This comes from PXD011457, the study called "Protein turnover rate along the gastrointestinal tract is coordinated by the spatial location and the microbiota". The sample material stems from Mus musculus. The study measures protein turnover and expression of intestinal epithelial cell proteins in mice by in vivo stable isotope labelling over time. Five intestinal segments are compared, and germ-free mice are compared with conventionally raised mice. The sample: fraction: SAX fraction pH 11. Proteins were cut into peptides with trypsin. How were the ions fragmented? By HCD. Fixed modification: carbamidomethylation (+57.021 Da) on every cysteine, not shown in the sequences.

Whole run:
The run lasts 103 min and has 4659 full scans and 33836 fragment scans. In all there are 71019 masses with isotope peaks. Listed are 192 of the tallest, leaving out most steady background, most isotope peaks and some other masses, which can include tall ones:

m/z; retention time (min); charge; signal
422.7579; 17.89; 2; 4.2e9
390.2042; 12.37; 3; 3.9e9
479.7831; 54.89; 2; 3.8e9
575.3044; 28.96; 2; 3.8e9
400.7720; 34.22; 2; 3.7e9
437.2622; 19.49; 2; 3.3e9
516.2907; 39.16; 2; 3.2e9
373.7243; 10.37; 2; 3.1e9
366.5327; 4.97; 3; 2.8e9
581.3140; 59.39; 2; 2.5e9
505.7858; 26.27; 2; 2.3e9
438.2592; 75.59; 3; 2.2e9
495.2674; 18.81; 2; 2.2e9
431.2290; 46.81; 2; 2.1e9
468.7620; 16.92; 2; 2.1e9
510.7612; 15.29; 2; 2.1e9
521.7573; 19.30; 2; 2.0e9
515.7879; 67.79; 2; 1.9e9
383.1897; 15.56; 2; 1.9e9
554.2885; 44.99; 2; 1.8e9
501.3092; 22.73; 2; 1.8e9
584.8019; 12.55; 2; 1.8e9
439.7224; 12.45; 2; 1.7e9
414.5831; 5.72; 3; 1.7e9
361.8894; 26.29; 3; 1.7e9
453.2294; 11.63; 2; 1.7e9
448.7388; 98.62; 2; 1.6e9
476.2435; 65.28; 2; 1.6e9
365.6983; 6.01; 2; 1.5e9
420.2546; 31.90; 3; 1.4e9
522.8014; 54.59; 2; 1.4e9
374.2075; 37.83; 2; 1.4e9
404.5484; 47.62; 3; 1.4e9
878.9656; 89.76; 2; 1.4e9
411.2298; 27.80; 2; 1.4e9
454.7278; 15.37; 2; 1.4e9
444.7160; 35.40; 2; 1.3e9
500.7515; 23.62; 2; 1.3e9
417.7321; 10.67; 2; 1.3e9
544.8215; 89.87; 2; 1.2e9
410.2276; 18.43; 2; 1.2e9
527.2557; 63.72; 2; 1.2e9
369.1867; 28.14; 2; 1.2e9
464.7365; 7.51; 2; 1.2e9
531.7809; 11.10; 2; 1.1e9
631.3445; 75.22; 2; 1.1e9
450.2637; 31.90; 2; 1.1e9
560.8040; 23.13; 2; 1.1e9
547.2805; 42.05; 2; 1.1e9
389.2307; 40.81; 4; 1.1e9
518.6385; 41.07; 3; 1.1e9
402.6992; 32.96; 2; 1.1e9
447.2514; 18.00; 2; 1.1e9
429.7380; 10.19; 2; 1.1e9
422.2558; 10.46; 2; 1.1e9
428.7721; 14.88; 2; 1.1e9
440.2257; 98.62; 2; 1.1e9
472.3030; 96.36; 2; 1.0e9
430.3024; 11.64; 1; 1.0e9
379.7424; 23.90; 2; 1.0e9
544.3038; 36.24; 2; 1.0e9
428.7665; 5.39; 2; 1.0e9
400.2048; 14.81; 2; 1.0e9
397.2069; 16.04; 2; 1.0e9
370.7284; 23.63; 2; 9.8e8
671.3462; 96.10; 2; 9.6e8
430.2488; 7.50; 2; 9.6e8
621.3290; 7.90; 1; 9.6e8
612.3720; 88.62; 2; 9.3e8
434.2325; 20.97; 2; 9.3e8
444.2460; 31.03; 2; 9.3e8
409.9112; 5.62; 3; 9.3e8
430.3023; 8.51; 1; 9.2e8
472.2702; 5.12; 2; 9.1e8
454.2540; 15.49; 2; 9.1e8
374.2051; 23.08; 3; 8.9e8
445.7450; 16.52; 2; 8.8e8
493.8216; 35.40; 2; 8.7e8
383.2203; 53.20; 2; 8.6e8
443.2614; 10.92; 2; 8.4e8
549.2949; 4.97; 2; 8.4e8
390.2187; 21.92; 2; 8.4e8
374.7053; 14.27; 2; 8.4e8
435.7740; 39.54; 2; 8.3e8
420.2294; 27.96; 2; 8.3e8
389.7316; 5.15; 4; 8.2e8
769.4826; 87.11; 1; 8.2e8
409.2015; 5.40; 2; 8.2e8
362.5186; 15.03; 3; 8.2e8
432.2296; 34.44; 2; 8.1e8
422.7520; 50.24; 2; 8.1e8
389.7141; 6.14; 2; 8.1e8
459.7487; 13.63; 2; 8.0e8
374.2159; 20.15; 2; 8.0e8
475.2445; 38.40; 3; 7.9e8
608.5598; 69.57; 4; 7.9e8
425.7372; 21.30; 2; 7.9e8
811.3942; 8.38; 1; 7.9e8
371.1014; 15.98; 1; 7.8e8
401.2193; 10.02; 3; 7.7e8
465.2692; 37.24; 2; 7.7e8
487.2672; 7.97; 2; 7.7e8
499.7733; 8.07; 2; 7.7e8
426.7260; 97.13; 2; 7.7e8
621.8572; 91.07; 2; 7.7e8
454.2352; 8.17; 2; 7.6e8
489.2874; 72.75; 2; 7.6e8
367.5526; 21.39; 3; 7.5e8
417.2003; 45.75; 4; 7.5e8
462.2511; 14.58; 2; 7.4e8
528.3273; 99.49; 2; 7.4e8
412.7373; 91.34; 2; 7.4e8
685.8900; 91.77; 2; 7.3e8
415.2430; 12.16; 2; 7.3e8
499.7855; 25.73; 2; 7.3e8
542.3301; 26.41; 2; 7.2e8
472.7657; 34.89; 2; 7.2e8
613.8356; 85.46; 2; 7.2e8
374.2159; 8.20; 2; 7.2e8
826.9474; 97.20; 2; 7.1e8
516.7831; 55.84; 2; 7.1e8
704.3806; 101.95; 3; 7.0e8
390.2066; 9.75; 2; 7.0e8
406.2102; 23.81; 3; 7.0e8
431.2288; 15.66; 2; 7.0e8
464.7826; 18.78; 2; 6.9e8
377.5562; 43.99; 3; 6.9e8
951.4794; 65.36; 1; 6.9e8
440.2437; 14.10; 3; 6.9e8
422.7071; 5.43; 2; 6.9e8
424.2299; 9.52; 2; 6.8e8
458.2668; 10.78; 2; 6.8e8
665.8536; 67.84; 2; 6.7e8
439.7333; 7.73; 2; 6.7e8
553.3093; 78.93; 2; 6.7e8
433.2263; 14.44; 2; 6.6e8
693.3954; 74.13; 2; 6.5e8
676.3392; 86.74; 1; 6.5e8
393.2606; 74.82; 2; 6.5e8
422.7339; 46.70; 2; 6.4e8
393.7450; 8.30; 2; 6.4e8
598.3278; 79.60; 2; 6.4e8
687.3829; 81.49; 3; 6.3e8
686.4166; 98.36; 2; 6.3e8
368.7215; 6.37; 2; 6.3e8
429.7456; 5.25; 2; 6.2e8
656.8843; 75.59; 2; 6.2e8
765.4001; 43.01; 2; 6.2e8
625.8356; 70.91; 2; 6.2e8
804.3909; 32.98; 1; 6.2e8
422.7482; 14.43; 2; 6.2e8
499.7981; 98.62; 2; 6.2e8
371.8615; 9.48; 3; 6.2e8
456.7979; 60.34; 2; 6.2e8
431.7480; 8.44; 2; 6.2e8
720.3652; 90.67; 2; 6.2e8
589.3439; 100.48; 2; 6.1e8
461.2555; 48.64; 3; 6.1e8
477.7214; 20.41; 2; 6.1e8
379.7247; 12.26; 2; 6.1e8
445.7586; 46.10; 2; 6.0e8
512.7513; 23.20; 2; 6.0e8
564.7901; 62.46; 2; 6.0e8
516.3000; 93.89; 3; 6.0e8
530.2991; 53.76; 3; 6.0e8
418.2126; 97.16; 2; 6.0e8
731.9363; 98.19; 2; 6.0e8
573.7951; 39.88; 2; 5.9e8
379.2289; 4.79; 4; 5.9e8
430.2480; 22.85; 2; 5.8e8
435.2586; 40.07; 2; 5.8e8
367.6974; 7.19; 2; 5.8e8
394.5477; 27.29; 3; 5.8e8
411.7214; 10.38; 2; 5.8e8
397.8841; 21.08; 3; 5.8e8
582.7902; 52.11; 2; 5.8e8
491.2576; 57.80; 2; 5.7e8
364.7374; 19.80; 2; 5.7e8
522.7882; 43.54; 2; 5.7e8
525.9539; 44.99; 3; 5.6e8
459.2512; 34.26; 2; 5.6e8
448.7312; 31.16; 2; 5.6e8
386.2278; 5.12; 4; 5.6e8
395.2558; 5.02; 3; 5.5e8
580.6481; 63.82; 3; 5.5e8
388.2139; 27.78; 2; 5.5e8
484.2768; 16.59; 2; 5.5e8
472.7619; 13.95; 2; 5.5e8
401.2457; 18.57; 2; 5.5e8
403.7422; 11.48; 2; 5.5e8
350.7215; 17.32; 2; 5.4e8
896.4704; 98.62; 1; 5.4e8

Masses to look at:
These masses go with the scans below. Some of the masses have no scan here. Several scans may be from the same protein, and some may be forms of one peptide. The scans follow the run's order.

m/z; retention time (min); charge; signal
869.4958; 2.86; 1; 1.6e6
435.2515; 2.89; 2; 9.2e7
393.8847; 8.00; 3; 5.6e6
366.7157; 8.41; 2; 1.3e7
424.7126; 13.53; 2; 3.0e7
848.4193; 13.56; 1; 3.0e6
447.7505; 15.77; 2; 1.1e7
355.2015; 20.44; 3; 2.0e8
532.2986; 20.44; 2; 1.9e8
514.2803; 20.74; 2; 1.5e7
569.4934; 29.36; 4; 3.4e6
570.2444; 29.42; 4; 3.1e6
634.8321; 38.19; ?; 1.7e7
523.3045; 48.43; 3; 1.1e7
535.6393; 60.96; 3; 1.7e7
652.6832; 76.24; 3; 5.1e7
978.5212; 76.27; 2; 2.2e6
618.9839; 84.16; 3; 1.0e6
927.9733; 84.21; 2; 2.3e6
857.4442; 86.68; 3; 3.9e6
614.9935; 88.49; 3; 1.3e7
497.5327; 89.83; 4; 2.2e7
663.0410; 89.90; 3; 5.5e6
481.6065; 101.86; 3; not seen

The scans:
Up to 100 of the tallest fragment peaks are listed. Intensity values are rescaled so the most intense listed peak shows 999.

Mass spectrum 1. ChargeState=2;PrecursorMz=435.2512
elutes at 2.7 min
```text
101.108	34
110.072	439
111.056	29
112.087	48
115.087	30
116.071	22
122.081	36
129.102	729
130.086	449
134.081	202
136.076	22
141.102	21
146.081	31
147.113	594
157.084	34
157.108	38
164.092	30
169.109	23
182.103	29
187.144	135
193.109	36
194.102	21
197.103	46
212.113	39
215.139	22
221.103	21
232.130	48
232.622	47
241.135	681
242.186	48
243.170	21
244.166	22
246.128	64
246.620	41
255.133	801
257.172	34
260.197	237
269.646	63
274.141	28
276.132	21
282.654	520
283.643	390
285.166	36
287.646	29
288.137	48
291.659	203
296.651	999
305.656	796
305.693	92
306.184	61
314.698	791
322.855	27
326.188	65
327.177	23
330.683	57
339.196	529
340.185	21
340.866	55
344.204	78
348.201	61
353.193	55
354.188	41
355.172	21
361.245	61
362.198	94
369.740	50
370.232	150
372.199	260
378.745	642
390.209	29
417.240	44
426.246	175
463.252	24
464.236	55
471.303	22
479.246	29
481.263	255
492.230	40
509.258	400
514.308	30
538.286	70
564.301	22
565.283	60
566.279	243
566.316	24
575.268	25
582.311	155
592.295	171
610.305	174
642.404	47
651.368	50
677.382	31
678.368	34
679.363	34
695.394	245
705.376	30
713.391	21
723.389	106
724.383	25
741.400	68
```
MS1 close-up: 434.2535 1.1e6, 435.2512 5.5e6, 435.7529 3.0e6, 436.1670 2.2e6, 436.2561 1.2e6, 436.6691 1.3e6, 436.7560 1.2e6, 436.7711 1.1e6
Labelled peaks:
147.113  y1 +K
260.197  y2 +L
361.245  y3 +T
713.391  y7
285.166  b3 +RGA
372.199  b4 +S
509.258  b5 +H
255.133  b5^2
610.305  b6 +T
305.656  b6^2
723.389  b7 +L
362.198  b7^2
129.102  y1-H2O
130.086  y1-NH3
242.186  y2-H2O
243.170  y2-NH3
197.103  b2-NH3
354.188  b4-H2O
355.172  b4-NH3
492.230  b5-NH3
246.128  b5-H2O^2
246.620  b5-NH3^2
592.295  b6-H2O
296.651  b6-H2O^2
705.376  b7-H2O
353.193  b7-H2O^2
257.172  a3
344.204  a4
481.263  a5
582.311  a6
695.394  a7
426.246  p-H2O^2
187.144  internal TL-CO
215.139  internal TL
101.108  immonium K
110.072  immonium H
112.087  immonium R-NH3
First choice: RGASHTLK
Posterior probability: 0.99
Alternatives: none close
From: Leukocyte elastase inhibitor A (Serpinb1a, Q9D154) (or a close relative)

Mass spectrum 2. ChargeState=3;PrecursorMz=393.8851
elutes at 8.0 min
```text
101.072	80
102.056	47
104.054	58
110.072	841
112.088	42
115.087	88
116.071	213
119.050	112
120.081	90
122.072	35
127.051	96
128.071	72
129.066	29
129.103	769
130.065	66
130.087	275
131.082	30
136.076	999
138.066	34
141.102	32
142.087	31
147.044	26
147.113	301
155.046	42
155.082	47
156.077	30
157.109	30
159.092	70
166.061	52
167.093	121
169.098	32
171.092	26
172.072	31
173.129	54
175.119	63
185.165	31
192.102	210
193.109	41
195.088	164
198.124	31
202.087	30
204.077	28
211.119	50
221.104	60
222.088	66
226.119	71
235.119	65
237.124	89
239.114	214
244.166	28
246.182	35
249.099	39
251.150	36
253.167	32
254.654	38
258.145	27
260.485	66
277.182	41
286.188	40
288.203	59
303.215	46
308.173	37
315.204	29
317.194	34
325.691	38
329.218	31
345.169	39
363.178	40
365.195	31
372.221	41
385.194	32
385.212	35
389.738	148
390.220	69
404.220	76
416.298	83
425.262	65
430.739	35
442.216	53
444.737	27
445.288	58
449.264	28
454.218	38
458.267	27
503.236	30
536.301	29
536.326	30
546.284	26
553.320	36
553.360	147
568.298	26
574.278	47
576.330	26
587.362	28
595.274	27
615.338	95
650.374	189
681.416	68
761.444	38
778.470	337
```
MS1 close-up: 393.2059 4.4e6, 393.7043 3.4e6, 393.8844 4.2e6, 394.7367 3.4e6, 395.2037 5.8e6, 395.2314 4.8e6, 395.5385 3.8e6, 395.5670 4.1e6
Labelled peaks:
147.113  y1 +K
303.215  y2 +R
416.298  y3 +I
553.360  y4 +H
277.182  y4^2
681.416  y5 +Q
778.470  y6 +P
389.738  y6^2
458.267  y7^2 +H
129.103  y1-H2O
130.087  y1-NH3
286.188  y2-NH3
536.326  y4-NH3
761.444  y6-NH3
237.124  a2
363.178  internal HPQ
101.072  immonium Q
110.072  immonium H
112.088  immonium R-NH3
136.076  immonium Y
First choice: YTHPQHIRK
Posterior probability: 0.99
Alternatives: none close
From: Malonyl-CoA-acyl carrier protein transacylase, mitochondrial (Mcat, Q8R3F5)

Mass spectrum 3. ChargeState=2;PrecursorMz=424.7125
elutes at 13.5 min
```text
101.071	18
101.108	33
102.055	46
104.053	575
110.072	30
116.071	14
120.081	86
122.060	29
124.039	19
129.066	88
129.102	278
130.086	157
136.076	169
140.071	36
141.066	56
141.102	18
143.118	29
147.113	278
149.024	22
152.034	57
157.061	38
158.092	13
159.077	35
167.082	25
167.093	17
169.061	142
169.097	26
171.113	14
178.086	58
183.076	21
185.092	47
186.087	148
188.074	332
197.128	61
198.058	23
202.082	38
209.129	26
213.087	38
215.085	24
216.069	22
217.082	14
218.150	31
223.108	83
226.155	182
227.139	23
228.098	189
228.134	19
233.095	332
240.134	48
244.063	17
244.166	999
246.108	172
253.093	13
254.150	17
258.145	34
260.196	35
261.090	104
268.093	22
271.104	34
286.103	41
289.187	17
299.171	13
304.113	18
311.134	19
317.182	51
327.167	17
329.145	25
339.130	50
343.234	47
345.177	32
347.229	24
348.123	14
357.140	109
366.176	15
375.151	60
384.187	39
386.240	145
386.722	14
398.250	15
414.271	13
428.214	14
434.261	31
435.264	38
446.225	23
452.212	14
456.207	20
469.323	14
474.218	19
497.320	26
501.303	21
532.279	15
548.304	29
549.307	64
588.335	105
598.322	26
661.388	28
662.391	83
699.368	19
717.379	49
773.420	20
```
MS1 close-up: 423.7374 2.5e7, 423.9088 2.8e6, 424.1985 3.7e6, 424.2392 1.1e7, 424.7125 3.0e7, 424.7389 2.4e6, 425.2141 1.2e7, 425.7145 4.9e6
Labelled peaks:
147.113  y1 +K
244.166  y2 +P
343.234  y3 +V
414.271  y4 +A
501.303  y5 +S
588.335  y6 +S
717.379  y7 +E
261.090  b2 +ME
348.123  b3 +S
129.102  y1-H2O
130.086  y1-NH3
226.155  y2-H2O
227.139  y2-NH3
699.368  y7-H2O
233.095  a2
228.098  internal SSA-H2O
240.134  internal SAV-H2O
246.108  internal SSA
258.145  internal SAV
286.103  internal ESS-H2O
304.113  internal ESS
345.177  internal SSAV
375.151  internal ESSA
101.108  immonium K
102.055  immonium E
104.053  immonium M
First choice: MESSAVPK
Posterior probability: 0.99
Alternatives: none close
From: Splicing factor 3B subunit 2 (Sf3b2, Q3UJB0)

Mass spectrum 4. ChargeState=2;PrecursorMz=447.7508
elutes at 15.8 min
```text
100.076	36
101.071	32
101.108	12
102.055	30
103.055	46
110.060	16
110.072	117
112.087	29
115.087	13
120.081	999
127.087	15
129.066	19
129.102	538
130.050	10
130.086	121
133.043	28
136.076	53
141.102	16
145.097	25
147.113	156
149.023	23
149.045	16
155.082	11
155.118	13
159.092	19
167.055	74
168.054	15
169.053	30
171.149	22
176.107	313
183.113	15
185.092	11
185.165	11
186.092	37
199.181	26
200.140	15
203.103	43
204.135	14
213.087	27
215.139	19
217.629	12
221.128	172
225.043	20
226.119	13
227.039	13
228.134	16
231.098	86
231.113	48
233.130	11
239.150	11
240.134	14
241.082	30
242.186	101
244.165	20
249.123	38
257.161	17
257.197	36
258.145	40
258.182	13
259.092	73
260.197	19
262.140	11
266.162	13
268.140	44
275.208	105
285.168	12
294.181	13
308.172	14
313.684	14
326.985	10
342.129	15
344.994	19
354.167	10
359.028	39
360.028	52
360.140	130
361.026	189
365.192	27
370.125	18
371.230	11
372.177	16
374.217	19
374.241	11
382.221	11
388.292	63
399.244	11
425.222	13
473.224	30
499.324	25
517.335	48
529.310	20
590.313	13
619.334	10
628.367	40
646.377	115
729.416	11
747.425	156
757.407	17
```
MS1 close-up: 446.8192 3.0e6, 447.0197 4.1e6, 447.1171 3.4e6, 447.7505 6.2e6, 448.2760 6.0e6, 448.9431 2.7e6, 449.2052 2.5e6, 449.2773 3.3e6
Labelled peaks:
147.113  y1 +K
275.208  y2 +K
388.292  y3 +L
517.335  y4 +E
646.377  y5 +E
747.425  y6 +T
374.217  y6^2
249.123  b2 +FT
129.102  y1-H2O
130.086  y1-NH3
257.197  y2-H2O
258.182  y2-NH3
499.324  y4-H2O
628.367  y5-H2O
729.416  y6-H2O
231.113  b2-H2O
221.128  a2
203.103  internal TE-CO
213.087  internal TE-H2O
231.098  internal TE
241.082  internal EE-H2O
242.186  internal LK
259.092  internal EE
342.129  internal TEE-H2O
354.167  internal EEL-H2O
360.140  internal TEE
371.230  internal ELK
372.177  internal EEL
473.224  internal TEEL
101.108  immonium K
102.055  immonium E
120.081  immonium F
First choice: FTEELKK
Posterior probability: 0.95
Alternatives: none close
From: Protein tyrosine phosphatase type IVA 2 (Ptp4a2, O70274)

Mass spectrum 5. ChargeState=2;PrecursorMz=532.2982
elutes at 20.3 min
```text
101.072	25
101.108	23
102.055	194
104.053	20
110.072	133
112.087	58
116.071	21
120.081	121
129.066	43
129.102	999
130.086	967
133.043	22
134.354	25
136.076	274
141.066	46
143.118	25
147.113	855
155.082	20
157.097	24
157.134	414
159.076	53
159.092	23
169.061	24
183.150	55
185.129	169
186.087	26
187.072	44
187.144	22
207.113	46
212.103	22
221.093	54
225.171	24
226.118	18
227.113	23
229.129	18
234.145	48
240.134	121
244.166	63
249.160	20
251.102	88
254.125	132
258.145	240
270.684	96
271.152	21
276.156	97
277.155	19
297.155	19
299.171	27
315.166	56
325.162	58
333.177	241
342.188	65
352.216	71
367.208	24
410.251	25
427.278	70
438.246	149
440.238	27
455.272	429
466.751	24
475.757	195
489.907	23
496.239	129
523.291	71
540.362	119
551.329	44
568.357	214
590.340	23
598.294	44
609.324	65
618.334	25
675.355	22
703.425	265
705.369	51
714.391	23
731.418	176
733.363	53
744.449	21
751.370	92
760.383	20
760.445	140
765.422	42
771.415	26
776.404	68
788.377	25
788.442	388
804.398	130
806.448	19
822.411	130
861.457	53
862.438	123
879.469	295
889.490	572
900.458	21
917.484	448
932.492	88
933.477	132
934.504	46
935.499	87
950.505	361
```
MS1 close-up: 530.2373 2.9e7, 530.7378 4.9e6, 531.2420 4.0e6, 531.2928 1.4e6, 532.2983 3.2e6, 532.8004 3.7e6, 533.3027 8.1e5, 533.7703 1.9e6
Labelled peaks:
147.113  y1 +K
276.156  y2 +E
333.177  y3 +G
496.239  y4 +Y
609.324  y5 +L
765.422  y6 +R
879.469  y7 +N
440.238  y7^2
950.505  y8 +A
475.757  y8^2
185.129  b2 +LA
299.171  b3 +N
455.272  b4 +R
568.357  b5 +L
731.418  b6 +Y
788.442  b7 +G
917.484  b8 +E
129.102  y1-H2O
130.086  y1-NH3
258.145  y2-H2O
315.166  y3-H2O
861.457  y7-H2O
862.438  y7-NH3
932.492  y8-H2O
933.477  y8-NH3
466.751  y8-H2O^2
438.246  b4-NH3
551.329  b5-NH3
714.391  b6-NH3
771.415  b7-NH3
900.458  b8-NH3
157.134  a2
427.278  a4
540.362  a5
703.425  a6
760.445  a7
889.490  a8
523.291  p-H2O^2
159.076  internal GE-CO
169.061  internal GE-H2O
186.087  internal AN
187.072  internal GE
221.093  internal YG
249.160  internal LY-CO
271.152  internal NR
277.155  internal LY
342.188  internal ANR
101.108  immonium K
102.055  immonium E
112.087  immonium R-NH3
136.076  immonium Y
First choice: LANRLYGEK
Posterior probability: 0.99
Alternatives: none close
From: Leukocyte elastase inhibitor A (Serpinb1a, Q9D154) (or a close relative)

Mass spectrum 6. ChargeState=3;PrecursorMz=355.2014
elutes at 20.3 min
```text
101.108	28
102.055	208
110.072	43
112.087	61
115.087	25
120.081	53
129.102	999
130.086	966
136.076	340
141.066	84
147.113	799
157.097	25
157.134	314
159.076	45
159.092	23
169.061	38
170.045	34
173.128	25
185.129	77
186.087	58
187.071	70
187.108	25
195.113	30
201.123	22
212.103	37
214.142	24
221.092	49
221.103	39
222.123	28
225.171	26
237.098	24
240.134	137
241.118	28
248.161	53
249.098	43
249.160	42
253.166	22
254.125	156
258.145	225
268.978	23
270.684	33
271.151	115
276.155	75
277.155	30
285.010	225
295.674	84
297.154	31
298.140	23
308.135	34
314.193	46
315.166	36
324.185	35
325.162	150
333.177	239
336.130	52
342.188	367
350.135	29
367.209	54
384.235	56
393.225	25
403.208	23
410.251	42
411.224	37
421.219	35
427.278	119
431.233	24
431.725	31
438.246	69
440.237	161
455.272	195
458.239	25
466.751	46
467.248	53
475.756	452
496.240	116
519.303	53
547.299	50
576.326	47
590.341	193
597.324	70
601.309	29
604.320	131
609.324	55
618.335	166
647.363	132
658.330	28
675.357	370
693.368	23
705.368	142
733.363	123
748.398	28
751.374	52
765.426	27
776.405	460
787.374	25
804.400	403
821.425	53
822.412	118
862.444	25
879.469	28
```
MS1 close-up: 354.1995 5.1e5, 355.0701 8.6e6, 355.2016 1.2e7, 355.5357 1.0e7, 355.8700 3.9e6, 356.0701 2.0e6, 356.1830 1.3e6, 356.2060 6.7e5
Same neutral mass as scan 5, in a different charge state and at about the same time. Recurring here: scan 5's y2, y3, y4, y5, y6, y7, y7^2 and y8^2.
Labelled peaks:
147.113  y1 +K
276.155  y2 +E
333.177  y3 +G
496.240  y4 +Y
609.324  y5 +L
765.426  y6 +R
879.469  y7 +N
440.237  y7^2
475.756  y8^2 +A
185.129  b2 +LA
455.272  b4 +NR
129.102  y1-H2O
130.086  y1-NH3
258.145  y2-H2O
315.166  y3-H2O
748.398  y6-NH3
862.444  y7-NH3
431.233  y7-H2O^2
431.725  y7-NH3^2
466.751  y8-H2O^2
467.248  y8-NH3^2
438.246  b4-NH3
157.134  a2
427.278  a4
342.188  internal ANR
350.135  internal YGE
384.235  internal NRL
547.299  internal NRLY
101.108  immonium K
102.055  immonium E
112.087  immonium R-NH3
136.076  immonium Y
First choice: LANRLYGEK
Posterior probability: 0.99
Alternatives: none close
From: Leukocyte elastase inhibitor A (Serpinb1a, Q9D154) (or a close relative)

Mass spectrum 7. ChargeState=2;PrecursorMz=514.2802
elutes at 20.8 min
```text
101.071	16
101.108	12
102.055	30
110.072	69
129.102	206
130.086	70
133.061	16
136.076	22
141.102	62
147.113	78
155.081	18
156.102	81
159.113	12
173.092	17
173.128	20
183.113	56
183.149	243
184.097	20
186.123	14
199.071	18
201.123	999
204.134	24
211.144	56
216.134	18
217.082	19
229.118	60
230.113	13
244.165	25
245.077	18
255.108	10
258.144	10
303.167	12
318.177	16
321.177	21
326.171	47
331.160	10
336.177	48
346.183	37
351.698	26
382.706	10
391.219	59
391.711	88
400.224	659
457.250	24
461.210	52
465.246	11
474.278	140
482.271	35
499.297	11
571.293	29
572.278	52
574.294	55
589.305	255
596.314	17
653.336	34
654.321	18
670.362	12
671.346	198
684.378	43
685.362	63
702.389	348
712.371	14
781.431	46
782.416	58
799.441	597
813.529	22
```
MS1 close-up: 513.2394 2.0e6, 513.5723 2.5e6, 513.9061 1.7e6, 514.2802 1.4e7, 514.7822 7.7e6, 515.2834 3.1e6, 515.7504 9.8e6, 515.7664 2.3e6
Labelled peaks:
147.113  y1 +K
204.134  y2 +G
318.177  y3 +N
474.278  y4 +R
589.305  y5 +D
702.389  y6 +L
351.698  y6^2
799.441  y7 +P
400.224  y7^2
229.118  b2 +DI
326.171  b3 +P
129.102  y1-H2O
130.086  y1-NH3
186.123  y2-H2O
457.250  y4-NH3
571.293  y5-H2O
572.278  y5-NH3
684.378  y6-H2O
685.362  y6-NH3
781.431  y7-H2O
782.416  y7-NH3
391.219  y7-H2O^2
391.711  y7-NH3^2
201.123  a2
183.149  internal IP-CO
211.144  internal IP
482.271  internal PLDR
596.314  internal PLDRN
653.336  internal PLDRNG
101.108  immonium K
First choice: DIPLDRNGK
Posterior probability: 0.99
Alternatives: none close
From: 1,5-anhydro-D-fructose reductase (Akr1e2, Q9DCT1)

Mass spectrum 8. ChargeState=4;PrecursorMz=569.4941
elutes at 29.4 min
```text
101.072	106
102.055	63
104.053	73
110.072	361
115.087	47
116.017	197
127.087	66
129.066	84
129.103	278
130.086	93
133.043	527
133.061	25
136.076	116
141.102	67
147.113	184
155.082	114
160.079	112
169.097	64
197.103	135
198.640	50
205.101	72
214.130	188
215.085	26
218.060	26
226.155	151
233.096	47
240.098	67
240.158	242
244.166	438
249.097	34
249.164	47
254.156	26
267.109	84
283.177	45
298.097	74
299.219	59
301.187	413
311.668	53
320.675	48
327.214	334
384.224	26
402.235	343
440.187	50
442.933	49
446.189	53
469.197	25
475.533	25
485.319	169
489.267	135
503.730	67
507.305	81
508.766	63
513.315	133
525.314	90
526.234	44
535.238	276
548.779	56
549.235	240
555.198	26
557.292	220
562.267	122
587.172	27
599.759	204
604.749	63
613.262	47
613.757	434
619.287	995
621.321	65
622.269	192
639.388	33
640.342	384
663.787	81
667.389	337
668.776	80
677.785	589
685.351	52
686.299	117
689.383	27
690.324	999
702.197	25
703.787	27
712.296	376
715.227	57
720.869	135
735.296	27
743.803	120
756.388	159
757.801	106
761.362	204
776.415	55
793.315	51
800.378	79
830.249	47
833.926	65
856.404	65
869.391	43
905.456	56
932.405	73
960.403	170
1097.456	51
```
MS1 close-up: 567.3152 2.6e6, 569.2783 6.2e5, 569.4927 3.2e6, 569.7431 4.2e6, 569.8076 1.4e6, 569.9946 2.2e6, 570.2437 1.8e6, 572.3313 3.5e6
Labelled peaks:
147.113  y1 +K
244.166  y2 +P
301.187  y3 +G
402.235  y4 +T
562.267  y5 +C
619.287  y6 +G
690.324  y7 +A
761.362  y8 +A
214.130  b2 +GR
327.214  b3 +L
525.314  b5 +PT
640.342  b6 +D
320.675  b6^2
800.378  b7 +C
960.403  b8 +C
1097.456  b9 +H
549.235  b9^2
613.757  b10^2 +E
677.785  b11^2 +Q
757.801  b12^2 +C
793.315  b13^2 +A
129.103  y1-H2O
130.086  y1-NH3
226.155  y2-H2O
283.177  y3-H2O
384.224  y4-H2O
197.103  b2-NH3
507.305  b5-H2O
254.156  b5-H2O^2
311.668  b6-H2O^2
604.749  b10-H2O^2
668.776  b11-H2O^2
299.219  a3
932.405  a8
127.087  internal GP-CO
129.066  internal AG
155.082  internal GP
218.060  internal GC
249.097  internal HE-H2O
267.109  internal HE
298.097  internal CH
555.198  internal CHEQ
587.172  internal CCHE
101.072  immonium Q
102.055  immonium E
110.072  immonium H
133.043  immonium C(cam)
First choice: GRLPTDCCHEQCAAGCTGPK
Posterior probability: 0.99
Alternatives: none close
From: Receptor tyrosine-protein kinase erbB-2 (Erbb2, P70424)

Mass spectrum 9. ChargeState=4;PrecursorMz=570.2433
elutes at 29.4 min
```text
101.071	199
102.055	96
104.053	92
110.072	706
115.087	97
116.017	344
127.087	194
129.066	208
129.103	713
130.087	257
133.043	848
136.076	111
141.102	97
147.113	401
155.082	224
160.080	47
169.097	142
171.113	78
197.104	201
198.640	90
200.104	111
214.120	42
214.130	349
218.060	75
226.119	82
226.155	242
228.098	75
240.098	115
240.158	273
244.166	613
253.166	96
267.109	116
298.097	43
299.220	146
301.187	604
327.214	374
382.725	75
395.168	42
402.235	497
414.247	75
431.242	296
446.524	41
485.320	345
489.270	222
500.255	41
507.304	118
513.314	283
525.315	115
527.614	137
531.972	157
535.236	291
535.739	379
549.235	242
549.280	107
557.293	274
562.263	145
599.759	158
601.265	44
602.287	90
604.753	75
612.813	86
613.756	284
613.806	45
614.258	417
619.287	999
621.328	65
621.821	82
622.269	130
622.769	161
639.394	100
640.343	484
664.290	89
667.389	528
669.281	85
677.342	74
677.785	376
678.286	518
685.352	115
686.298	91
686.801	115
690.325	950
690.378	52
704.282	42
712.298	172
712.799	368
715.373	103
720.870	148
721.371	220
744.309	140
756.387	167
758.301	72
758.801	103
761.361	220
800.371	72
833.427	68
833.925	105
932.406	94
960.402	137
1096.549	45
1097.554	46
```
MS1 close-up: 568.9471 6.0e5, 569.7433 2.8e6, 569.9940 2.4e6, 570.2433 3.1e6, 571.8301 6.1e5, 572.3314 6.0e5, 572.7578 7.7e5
Labelled peaks:
147.113  y1 +K
244.166  y2 +P
301.187  y3 +G
402.235  y4 +T
562.263  y5 +C
619.287  y6 +G
690.325  y7 +A
761.361  y8 +A
214.130  b2 +GR
327.214  b3 +L
525.315  b5 +PT
640.343  b6 +D
800.371  b7 +C
960.402  b8 +C
549.235  b9^2 +H
613.756  b10^2 +E
677.785  b11^2 +Q
129.103  y1-H2O
130.087  y1-NH3
226.155  y2-H2O
197.104  b2-NH3
507.304  b5-H2O
604.753  b10-H2O^2
299.220  a3
932.406  a8
127.087  internal GP-CO
129.066  internal AG
155.082  internal GP
200.104  internal AAG
218.060  internal GC
267.109  internal HE
298.097  internal CH
395.168  internal HEQ
101.071  immonium Q
102.055  immonium E
110.072  immonium H
133.043  immonium C(cam)
614.258  b10^2 iso1
678.286  b11^2 iso1
First choice: GRLPTDCCHEQCAAGCTGPK picked at isotope +3
Posterior probability: 0.98
Alternatives: none close
From: Receptor tyrosine-protein kinase erbB-2 (Erbb2, P70424)

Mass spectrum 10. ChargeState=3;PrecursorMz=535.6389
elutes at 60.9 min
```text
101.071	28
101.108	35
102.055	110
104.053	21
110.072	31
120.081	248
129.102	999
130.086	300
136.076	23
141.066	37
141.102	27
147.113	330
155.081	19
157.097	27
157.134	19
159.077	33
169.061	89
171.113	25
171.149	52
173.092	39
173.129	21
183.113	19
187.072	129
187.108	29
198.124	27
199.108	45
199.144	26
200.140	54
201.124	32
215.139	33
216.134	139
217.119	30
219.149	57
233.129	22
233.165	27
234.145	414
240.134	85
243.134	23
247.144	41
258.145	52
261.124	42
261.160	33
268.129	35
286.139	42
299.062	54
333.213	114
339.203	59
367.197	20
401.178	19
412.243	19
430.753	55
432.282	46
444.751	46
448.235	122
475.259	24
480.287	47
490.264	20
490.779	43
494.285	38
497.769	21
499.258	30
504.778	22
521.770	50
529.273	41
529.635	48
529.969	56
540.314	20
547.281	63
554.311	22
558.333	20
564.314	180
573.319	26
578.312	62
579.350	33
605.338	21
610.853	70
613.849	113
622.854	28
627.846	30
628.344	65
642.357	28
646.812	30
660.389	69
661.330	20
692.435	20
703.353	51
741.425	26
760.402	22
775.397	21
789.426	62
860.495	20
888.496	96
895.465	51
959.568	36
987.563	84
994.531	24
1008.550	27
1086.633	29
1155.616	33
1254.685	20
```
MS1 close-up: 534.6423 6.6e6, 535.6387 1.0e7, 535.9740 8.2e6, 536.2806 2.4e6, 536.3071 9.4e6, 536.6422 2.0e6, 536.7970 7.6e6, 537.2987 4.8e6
Labelled peaks:
147.113  y1 +K
234.145  y2 +S
333.213  y3 +V
432.282  y4 +V
579.350  y5 +F
692.435  y6 +L
610.853  y10^2
660.389  y11^2 +V
187.072  b2 +EG
286.139  b3 +V
129.102  y1-H2O
130.086  y1-NH3
216.134  y2-H2O
217.119  y2-NH3
169.061  b2-H2O
268.129  b3-H2O
367.197  b4-H2O
895.465  b8-H2O
448.235  b8-H2O^2
1008.550  b9-H2O
504.778  b9-H2O^2
1155.616  b10-H2O
578.312  b10-H2O^2
1254.685  b11-H2O
627.846  b11-H2O^2
628.344  b11-NH3^2
102.055  a1
159.077  a2
258.145  a3
529.635  p-H2O^3
157.097  internal GV
171.149  internal VV-CO
187.108  internal VS
199.144  internal VV
219.149  internal FV-CO
233.165  internal LF-CO
247.144  internal FV
261.160  internal LF
401.178  internal RED
475.259  internal DLFV
529.273  internal KRED
101.108  immonium K
120.081  immonium F
529.969  p-H2O^3 iso1
First choice: EGVVKREDLFVVSK
Posterior probability: 0.99
Alternatives: none close
From: 1,5-anhydro-D-fructose reductase (Akr1e2, Q9DCT1)

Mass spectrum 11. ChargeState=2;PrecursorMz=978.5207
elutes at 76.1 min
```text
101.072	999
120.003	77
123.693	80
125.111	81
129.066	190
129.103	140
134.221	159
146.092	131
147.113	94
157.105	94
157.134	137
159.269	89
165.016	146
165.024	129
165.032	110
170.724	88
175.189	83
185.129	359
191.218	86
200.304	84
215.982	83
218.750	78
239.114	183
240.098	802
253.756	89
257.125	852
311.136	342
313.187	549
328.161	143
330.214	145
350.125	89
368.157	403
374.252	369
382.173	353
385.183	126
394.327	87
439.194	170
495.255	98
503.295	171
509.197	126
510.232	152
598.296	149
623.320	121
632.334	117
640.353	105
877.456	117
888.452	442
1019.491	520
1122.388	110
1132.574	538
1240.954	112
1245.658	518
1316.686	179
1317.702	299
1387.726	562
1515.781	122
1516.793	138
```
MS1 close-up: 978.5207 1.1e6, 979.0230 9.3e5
Labelled peaks:
147.113  y1 +K
374.252  y3 +RA
503.295  y4 +E
632.334  y5 +E
888.452  y7 +QQ
1019.491  y8 +M
1132.574  y9 +L
1245.658  y10 +L
1316.686  y11 +A
1387.726  y12 +A
1515.781  y13 +Q
185.129  b2 +LA
313.187  b3 +Q
640.353  b6 +QQA
129.103  y1-H2O
877.456  y15-H2O^2
623.320  b6-NH3
157.134  a2
328.161  internal AQQ
385.183  internal QQQ
101.072  immonium Q
1516.793  y13 iso1
First choice: LAQQQAALLMQQEERAK
Posterior probability: 0.99
Alternatives: none close
From: Splicing factor 3B subunit 2 (Sf3b2, Q3UJB0)

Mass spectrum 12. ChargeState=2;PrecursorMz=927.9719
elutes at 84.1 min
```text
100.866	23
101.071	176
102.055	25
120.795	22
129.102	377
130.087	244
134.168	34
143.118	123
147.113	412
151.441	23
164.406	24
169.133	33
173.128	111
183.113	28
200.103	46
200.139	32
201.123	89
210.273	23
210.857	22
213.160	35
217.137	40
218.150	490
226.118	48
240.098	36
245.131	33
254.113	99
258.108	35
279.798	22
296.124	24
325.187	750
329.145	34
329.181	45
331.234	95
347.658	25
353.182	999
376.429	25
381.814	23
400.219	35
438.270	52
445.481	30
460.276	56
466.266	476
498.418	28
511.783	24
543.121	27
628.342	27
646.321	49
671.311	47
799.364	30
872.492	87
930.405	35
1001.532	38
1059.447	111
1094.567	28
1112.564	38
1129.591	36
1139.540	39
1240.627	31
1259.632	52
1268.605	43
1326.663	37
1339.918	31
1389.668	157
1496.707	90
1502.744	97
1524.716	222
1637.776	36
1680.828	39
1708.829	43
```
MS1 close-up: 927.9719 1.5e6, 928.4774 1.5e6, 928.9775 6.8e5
Labelled peaks:
147.113  y1 +K
218.150  y2 +A
331.234  y3 +I
460.276  y4 +E
872.492  y7 +RQQ
1001.532  y8 +E
1129.591  y9 +Q
1389.668  y11 +ME
1502.744  y12 +L
254.113  b3 +(-17.03)-QAA
353.182  b4 +V
466.266  b5 +L
1139.540  b10
1524.716  b13 +QQE
1637.776  b14 +I
1708.829  b15 +A
129.102  y1-H2O
130.087  y1-NH3
200.139  y2-H2O
201.123  y2-NH3
1112.564  y9-NH3
1240.627  y10-H2O
226.118  a3
325.187  a4
438.270  a5
1496.707  a13
1680.828  a15
213.160  internal VL
217.137  internal LM-CO
240.098  internal EQ-H2O
245.131  internal LM
258.108  internal EQ
101.071  immonium Q
102.055  immonium E
First choice: (-17.03)-QAAVLMEQERQQEIAK
Posterior probability: 0.99
Alternatives: none close
From: Splicing factor 3B subunit 2 (Sf3b2, Q3UJB0)

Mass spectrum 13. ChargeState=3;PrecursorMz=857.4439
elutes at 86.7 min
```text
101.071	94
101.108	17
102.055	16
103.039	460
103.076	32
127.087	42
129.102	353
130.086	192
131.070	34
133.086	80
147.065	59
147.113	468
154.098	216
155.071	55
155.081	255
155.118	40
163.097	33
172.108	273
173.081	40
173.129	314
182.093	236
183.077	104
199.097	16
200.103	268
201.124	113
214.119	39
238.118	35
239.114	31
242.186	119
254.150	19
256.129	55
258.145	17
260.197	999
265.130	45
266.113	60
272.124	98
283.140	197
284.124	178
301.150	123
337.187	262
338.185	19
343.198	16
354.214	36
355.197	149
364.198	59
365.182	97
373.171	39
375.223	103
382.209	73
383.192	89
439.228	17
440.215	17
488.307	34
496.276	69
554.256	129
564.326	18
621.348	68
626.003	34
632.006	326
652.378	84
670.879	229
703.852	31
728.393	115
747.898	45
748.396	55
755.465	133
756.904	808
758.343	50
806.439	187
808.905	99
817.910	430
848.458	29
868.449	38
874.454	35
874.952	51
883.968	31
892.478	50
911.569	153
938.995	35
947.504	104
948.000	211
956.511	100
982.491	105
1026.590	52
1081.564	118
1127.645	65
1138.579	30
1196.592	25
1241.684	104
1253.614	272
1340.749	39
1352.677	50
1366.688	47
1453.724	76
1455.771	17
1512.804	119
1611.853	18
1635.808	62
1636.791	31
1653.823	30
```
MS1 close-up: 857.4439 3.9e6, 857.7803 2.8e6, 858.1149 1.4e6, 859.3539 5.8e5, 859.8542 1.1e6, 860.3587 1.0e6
Labelled peaks: no assignments
First choice: unknown

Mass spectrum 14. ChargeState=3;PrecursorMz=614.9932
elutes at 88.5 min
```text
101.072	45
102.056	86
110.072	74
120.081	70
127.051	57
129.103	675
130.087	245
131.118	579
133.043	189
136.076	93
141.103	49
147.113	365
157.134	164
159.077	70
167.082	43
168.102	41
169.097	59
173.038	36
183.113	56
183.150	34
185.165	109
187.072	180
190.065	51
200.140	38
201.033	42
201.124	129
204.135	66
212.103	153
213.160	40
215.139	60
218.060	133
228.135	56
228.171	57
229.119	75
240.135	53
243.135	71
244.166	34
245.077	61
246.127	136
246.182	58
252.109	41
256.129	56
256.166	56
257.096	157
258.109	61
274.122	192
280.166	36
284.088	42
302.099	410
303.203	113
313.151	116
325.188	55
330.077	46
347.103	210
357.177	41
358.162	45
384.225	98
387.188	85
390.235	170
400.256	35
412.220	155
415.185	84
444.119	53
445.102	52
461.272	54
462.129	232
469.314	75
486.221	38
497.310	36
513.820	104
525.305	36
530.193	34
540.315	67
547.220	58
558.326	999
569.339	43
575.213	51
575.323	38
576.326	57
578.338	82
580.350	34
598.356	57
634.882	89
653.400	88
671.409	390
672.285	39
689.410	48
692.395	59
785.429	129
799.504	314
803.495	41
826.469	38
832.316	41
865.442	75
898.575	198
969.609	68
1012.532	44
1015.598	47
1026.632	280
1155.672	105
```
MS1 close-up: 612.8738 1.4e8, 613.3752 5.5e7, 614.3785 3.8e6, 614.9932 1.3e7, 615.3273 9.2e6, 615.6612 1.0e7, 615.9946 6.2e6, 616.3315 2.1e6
Labelled peaks:
147.113  y1 +K
246.182  y2 +V
303.203  y3 +G
390.235  y4 +S
461.272  y5 +A
558.326  y6 +P
671.409  y7 +L
799.504  y8 +K
400.256  y8^2
898.575  y9 +V
969.609  y10 +A
1026.632  y11 +G
513.820  y11^2
1155.672  y12 +E
578.338  y12^2
634.882  y13^2 +L
692.395  y14^2 +D
785.429  y16^2 +GE
865.442  y17^2 +C
274.122  b2 +IC
575.213  b5 +GED
129.103  y1-H2O
130.087  y1-NH3
228.171  y2-H2O
540.315  y6-H2O
653.400  y7-H2O
569.339  y12-H2O^2
246.127  a2
547.220  a5
141.103  internal PA-CO
159.077  internal AS
169.097  internal PA
187.072  internal GE
190.065  internal CG-CO
201.124  internal DL-CO
215.139  internal LE-CO
218.060  internal CG
228.135  internal GAV
229.119  internal DL
243.135  internal LE
245.077  internal ED
256.129  internal PAS
258.109  internal EGA
284.088  internal GED-H2O
302.099  internal GED
313.151  internal PASG
347.103  internal CGE
357.177  internal EGAV
358.162  internal EDL
412.220  internal PASGV
415.185  internal GEDL
462.129  internal CGED
102.056  immonium E
133.043  immonium C(cam)
First choice: ICGEDLEGAVKLPASGVK
Posterior probability: 0.99
Alternatives: none close
From: Endosome/lysosome-associated apoptosis and autophagy regulator 1 (Elapor1, A2AFS3)

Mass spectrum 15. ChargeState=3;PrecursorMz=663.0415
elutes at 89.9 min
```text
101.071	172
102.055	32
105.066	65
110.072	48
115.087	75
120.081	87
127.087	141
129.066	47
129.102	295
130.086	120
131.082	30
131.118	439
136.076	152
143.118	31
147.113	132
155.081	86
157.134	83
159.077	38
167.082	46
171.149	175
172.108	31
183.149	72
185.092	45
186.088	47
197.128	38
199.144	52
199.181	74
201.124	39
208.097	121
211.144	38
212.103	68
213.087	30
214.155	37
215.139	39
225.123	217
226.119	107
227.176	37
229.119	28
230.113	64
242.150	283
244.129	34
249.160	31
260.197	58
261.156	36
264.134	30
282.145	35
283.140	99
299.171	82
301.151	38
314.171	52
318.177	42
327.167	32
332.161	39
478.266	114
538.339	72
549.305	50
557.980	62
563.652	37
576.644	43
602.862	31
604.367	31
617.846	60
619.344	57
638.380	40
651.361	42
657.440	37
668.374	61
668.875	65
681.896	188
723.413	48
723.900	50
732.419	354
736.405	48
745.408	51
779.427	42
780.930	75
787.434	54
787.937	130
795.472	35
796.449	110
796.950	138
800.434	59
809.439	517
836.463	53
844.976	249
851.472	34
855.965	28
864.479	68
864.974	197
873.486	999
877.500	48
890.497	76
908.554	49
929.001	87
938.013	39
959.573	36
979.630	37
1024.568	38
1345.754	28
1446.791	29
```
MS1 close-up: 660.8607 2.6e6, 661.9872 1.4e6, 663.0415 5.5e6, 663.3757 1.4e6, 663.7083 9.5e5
Labelled peaks:
147.113  y1 +K
657.440  y5
538.339  y8^2 +VYR
602.862  y9^2 +E
638.380  y10^2 +A
681.896  y11^2 +S
732.419  y12^2 +T
796.449  y13^2 +Q
844.976  y14^2 +P
563.652  y14^3
873.486  y15^2 +G
242.150  b2 +LQ
299.171  b3 +G
129.102  y1-H2O
130.086  y1-NH3
959.573  y7-NH3
1345.754  y11-NH3
723.413  y12-H2O^2
723.900  y12-NH3^2
787.937  y13-NH3^2
836.463  y14-NH3^2
864.479  y15-H2O^2
864.974  y15-NH3^2
929.001  y16-NH3^2
225.123  b2-NH3
282.145  b3-NH3
214.155  a2
127.087  internal GP-CO
131.082  internal SA-CO
155.081  internal GP
159.077  internal SA
186.088  internal QG
199.181  internal IL-CO
201.124  internal EV-CO
212.103  internal QT-H2O
226.119  internal PQ
227.176  internal IL
229.119  internal EV
230.113  internal QT
283.140  internal QGP
327.167  internal PQT
101.071  immonium Q
102.055  immonium E
136.076  immonium Y
796.950  y13^2 iso1
First choice: LQGPQTSAEVYRILRQK
Posterior probability: 0.98
Alternatives: none close
From: Glycerol-3-phosphate dehydrogenase 1-like protein (Gpd1l, Q3ULJ0)

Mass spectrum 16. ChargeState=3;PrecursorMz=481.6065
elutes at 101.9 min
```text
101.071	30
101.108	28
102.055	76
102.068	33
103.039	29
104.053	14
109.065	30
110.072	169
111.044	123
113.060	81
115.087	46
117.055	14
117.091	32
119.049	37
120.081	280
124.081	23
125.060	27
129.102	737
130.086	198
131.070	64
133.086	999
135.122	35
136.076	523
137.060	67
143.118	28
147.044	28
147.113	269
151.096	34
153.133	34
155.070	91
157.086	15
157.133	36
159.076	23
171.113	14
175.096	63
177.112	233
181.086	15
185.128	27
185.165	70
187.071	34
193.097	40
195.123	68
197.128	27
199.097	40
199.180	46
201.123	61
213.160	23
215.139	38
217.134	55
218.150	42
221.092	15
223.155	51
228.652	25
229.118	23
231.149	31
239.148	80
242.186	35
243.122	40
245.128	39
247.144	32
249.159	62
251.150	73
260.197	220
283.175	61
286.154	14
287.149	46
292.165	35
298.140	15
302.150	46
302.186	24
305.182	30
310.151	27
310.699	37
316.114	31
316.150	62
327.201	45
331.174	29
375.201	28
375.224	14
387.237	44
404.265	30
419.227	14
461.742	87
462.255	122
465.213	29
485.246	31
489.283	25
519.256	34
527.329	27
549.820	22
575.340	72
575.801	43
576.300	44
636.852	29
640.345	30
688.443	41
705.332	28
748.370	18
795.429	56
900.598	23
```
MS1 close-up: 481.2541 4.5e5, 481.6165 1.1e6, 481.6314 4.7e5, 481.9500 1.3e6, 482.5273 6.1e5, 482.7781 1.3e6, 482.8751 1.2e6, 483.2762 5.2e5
Labelled peaks:
147.113  y1 +K
260.197  y2 +L
375.224  y3 +D
462.255  y4 +S
575.340  y5 +I
795.429  y7 +GY
129.102  b2^2 +KK
404.265  b3 +F
130.086  y1-NH3
242.186  y2-H2O
387.237  b3-NH3
640.345  b11-NH3^2
101.108  a1
298.140  internal ISD-H2O
302.150  internal PFG
316.150  internal ISD
465.213  internal PFGY
120.081  immonium F
136.076  immonium Y
First choice: KKFPFGYISDLK
Posterior probability: 0.99
Alternatives: none close
From: Leukocyte elastase inhibitor A (Serpinb1a, Q9D154) (or a close relative)

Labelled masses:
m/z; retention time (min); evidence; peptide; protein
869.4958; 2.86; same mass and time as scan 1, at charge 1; RGASHTLK; Serpinb1a (or a close relative)
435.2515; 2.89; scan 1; RGASHTLK; Serpinb1a (or a close relative)
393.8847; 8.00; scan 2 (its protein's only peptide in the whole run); YTHPQHIRK; Mcat (rests on one peptide)
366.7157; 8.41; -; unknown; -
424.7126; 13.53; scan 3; MESSAVPK; Sf3b2
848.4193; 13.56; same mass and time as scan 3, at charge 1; MESSAVPK; Sf3b2
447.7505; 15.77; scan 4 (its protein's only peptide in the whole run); FTEELKK; Ptp4a2 (rests on one peptide)
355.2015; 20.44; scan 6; LANRLYGEK; Serpinb1a (or a close relative)
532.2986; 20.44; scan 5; LANRLYGEK; Serpinb1a (or a close relative)
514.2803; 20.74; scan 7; DIPLDRNGK; Akr1e2
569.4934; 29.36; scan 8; GRLPTDCCHEQCAAGCTGPK; Erbb2
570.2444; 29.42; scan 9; GRLPTDCCHEQCAAGCTGPK picked at isotope +3; Erbb2
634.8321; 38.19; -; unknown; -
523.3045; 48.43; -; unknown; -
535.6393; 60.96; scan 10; EGVVKREDLFVVSK; Akr1e2
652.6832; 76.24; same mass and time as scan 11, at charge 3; LAQQQAALLMQQEERAK; Sf3b2
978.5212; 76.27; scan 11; LAQQQAALLMQQEERAK; Sf3b2
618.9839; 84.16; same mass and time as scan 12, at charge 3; (-17.03)-QAAVLMEQERQQEIAK; Sf3b2
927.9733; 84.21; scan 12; (-17.03)-QAAVLMEQERQQEIAK; Sf3b2
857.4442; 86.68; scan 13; unknown; -
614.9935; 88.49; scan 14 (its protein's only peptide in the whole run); ICGEDLEGAVKLPASGVK; Elapor1 (rests on one peptide)
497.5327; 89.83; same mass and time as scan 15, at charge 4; LQGPQTSAEVYRILRQK; Gpd1l
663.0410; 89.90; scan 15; LQGPQTSAEVYRILRQK; Gpd1l
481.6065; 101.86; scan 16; KKFPFGYISDLK; Serpinb1a (or a close relative)

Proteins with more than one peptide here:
- Scans 1, 5, 6 and 16: 3 peptides of Leukocyte elastase inhibitor A (Serpinb1a, Q9D154). These scans cover residues 80-96 and 202-213 of its 379 residues. Each could also come from a close relative.
- Scans 3, 11 and 12: 3 peptides of Splicing factor 3B subunit 2 (Sf3b2, Q3UJB0). These scans cover residues 149-181 and 396-403 of its 878 residues.
- Scans 7 and 10: 2 peptides of 1,5-anhydro-D-fructose reductase (Akr1e2, Q9DCT1). These scans cover residues 56-69 and 113-121 of its 301 residues.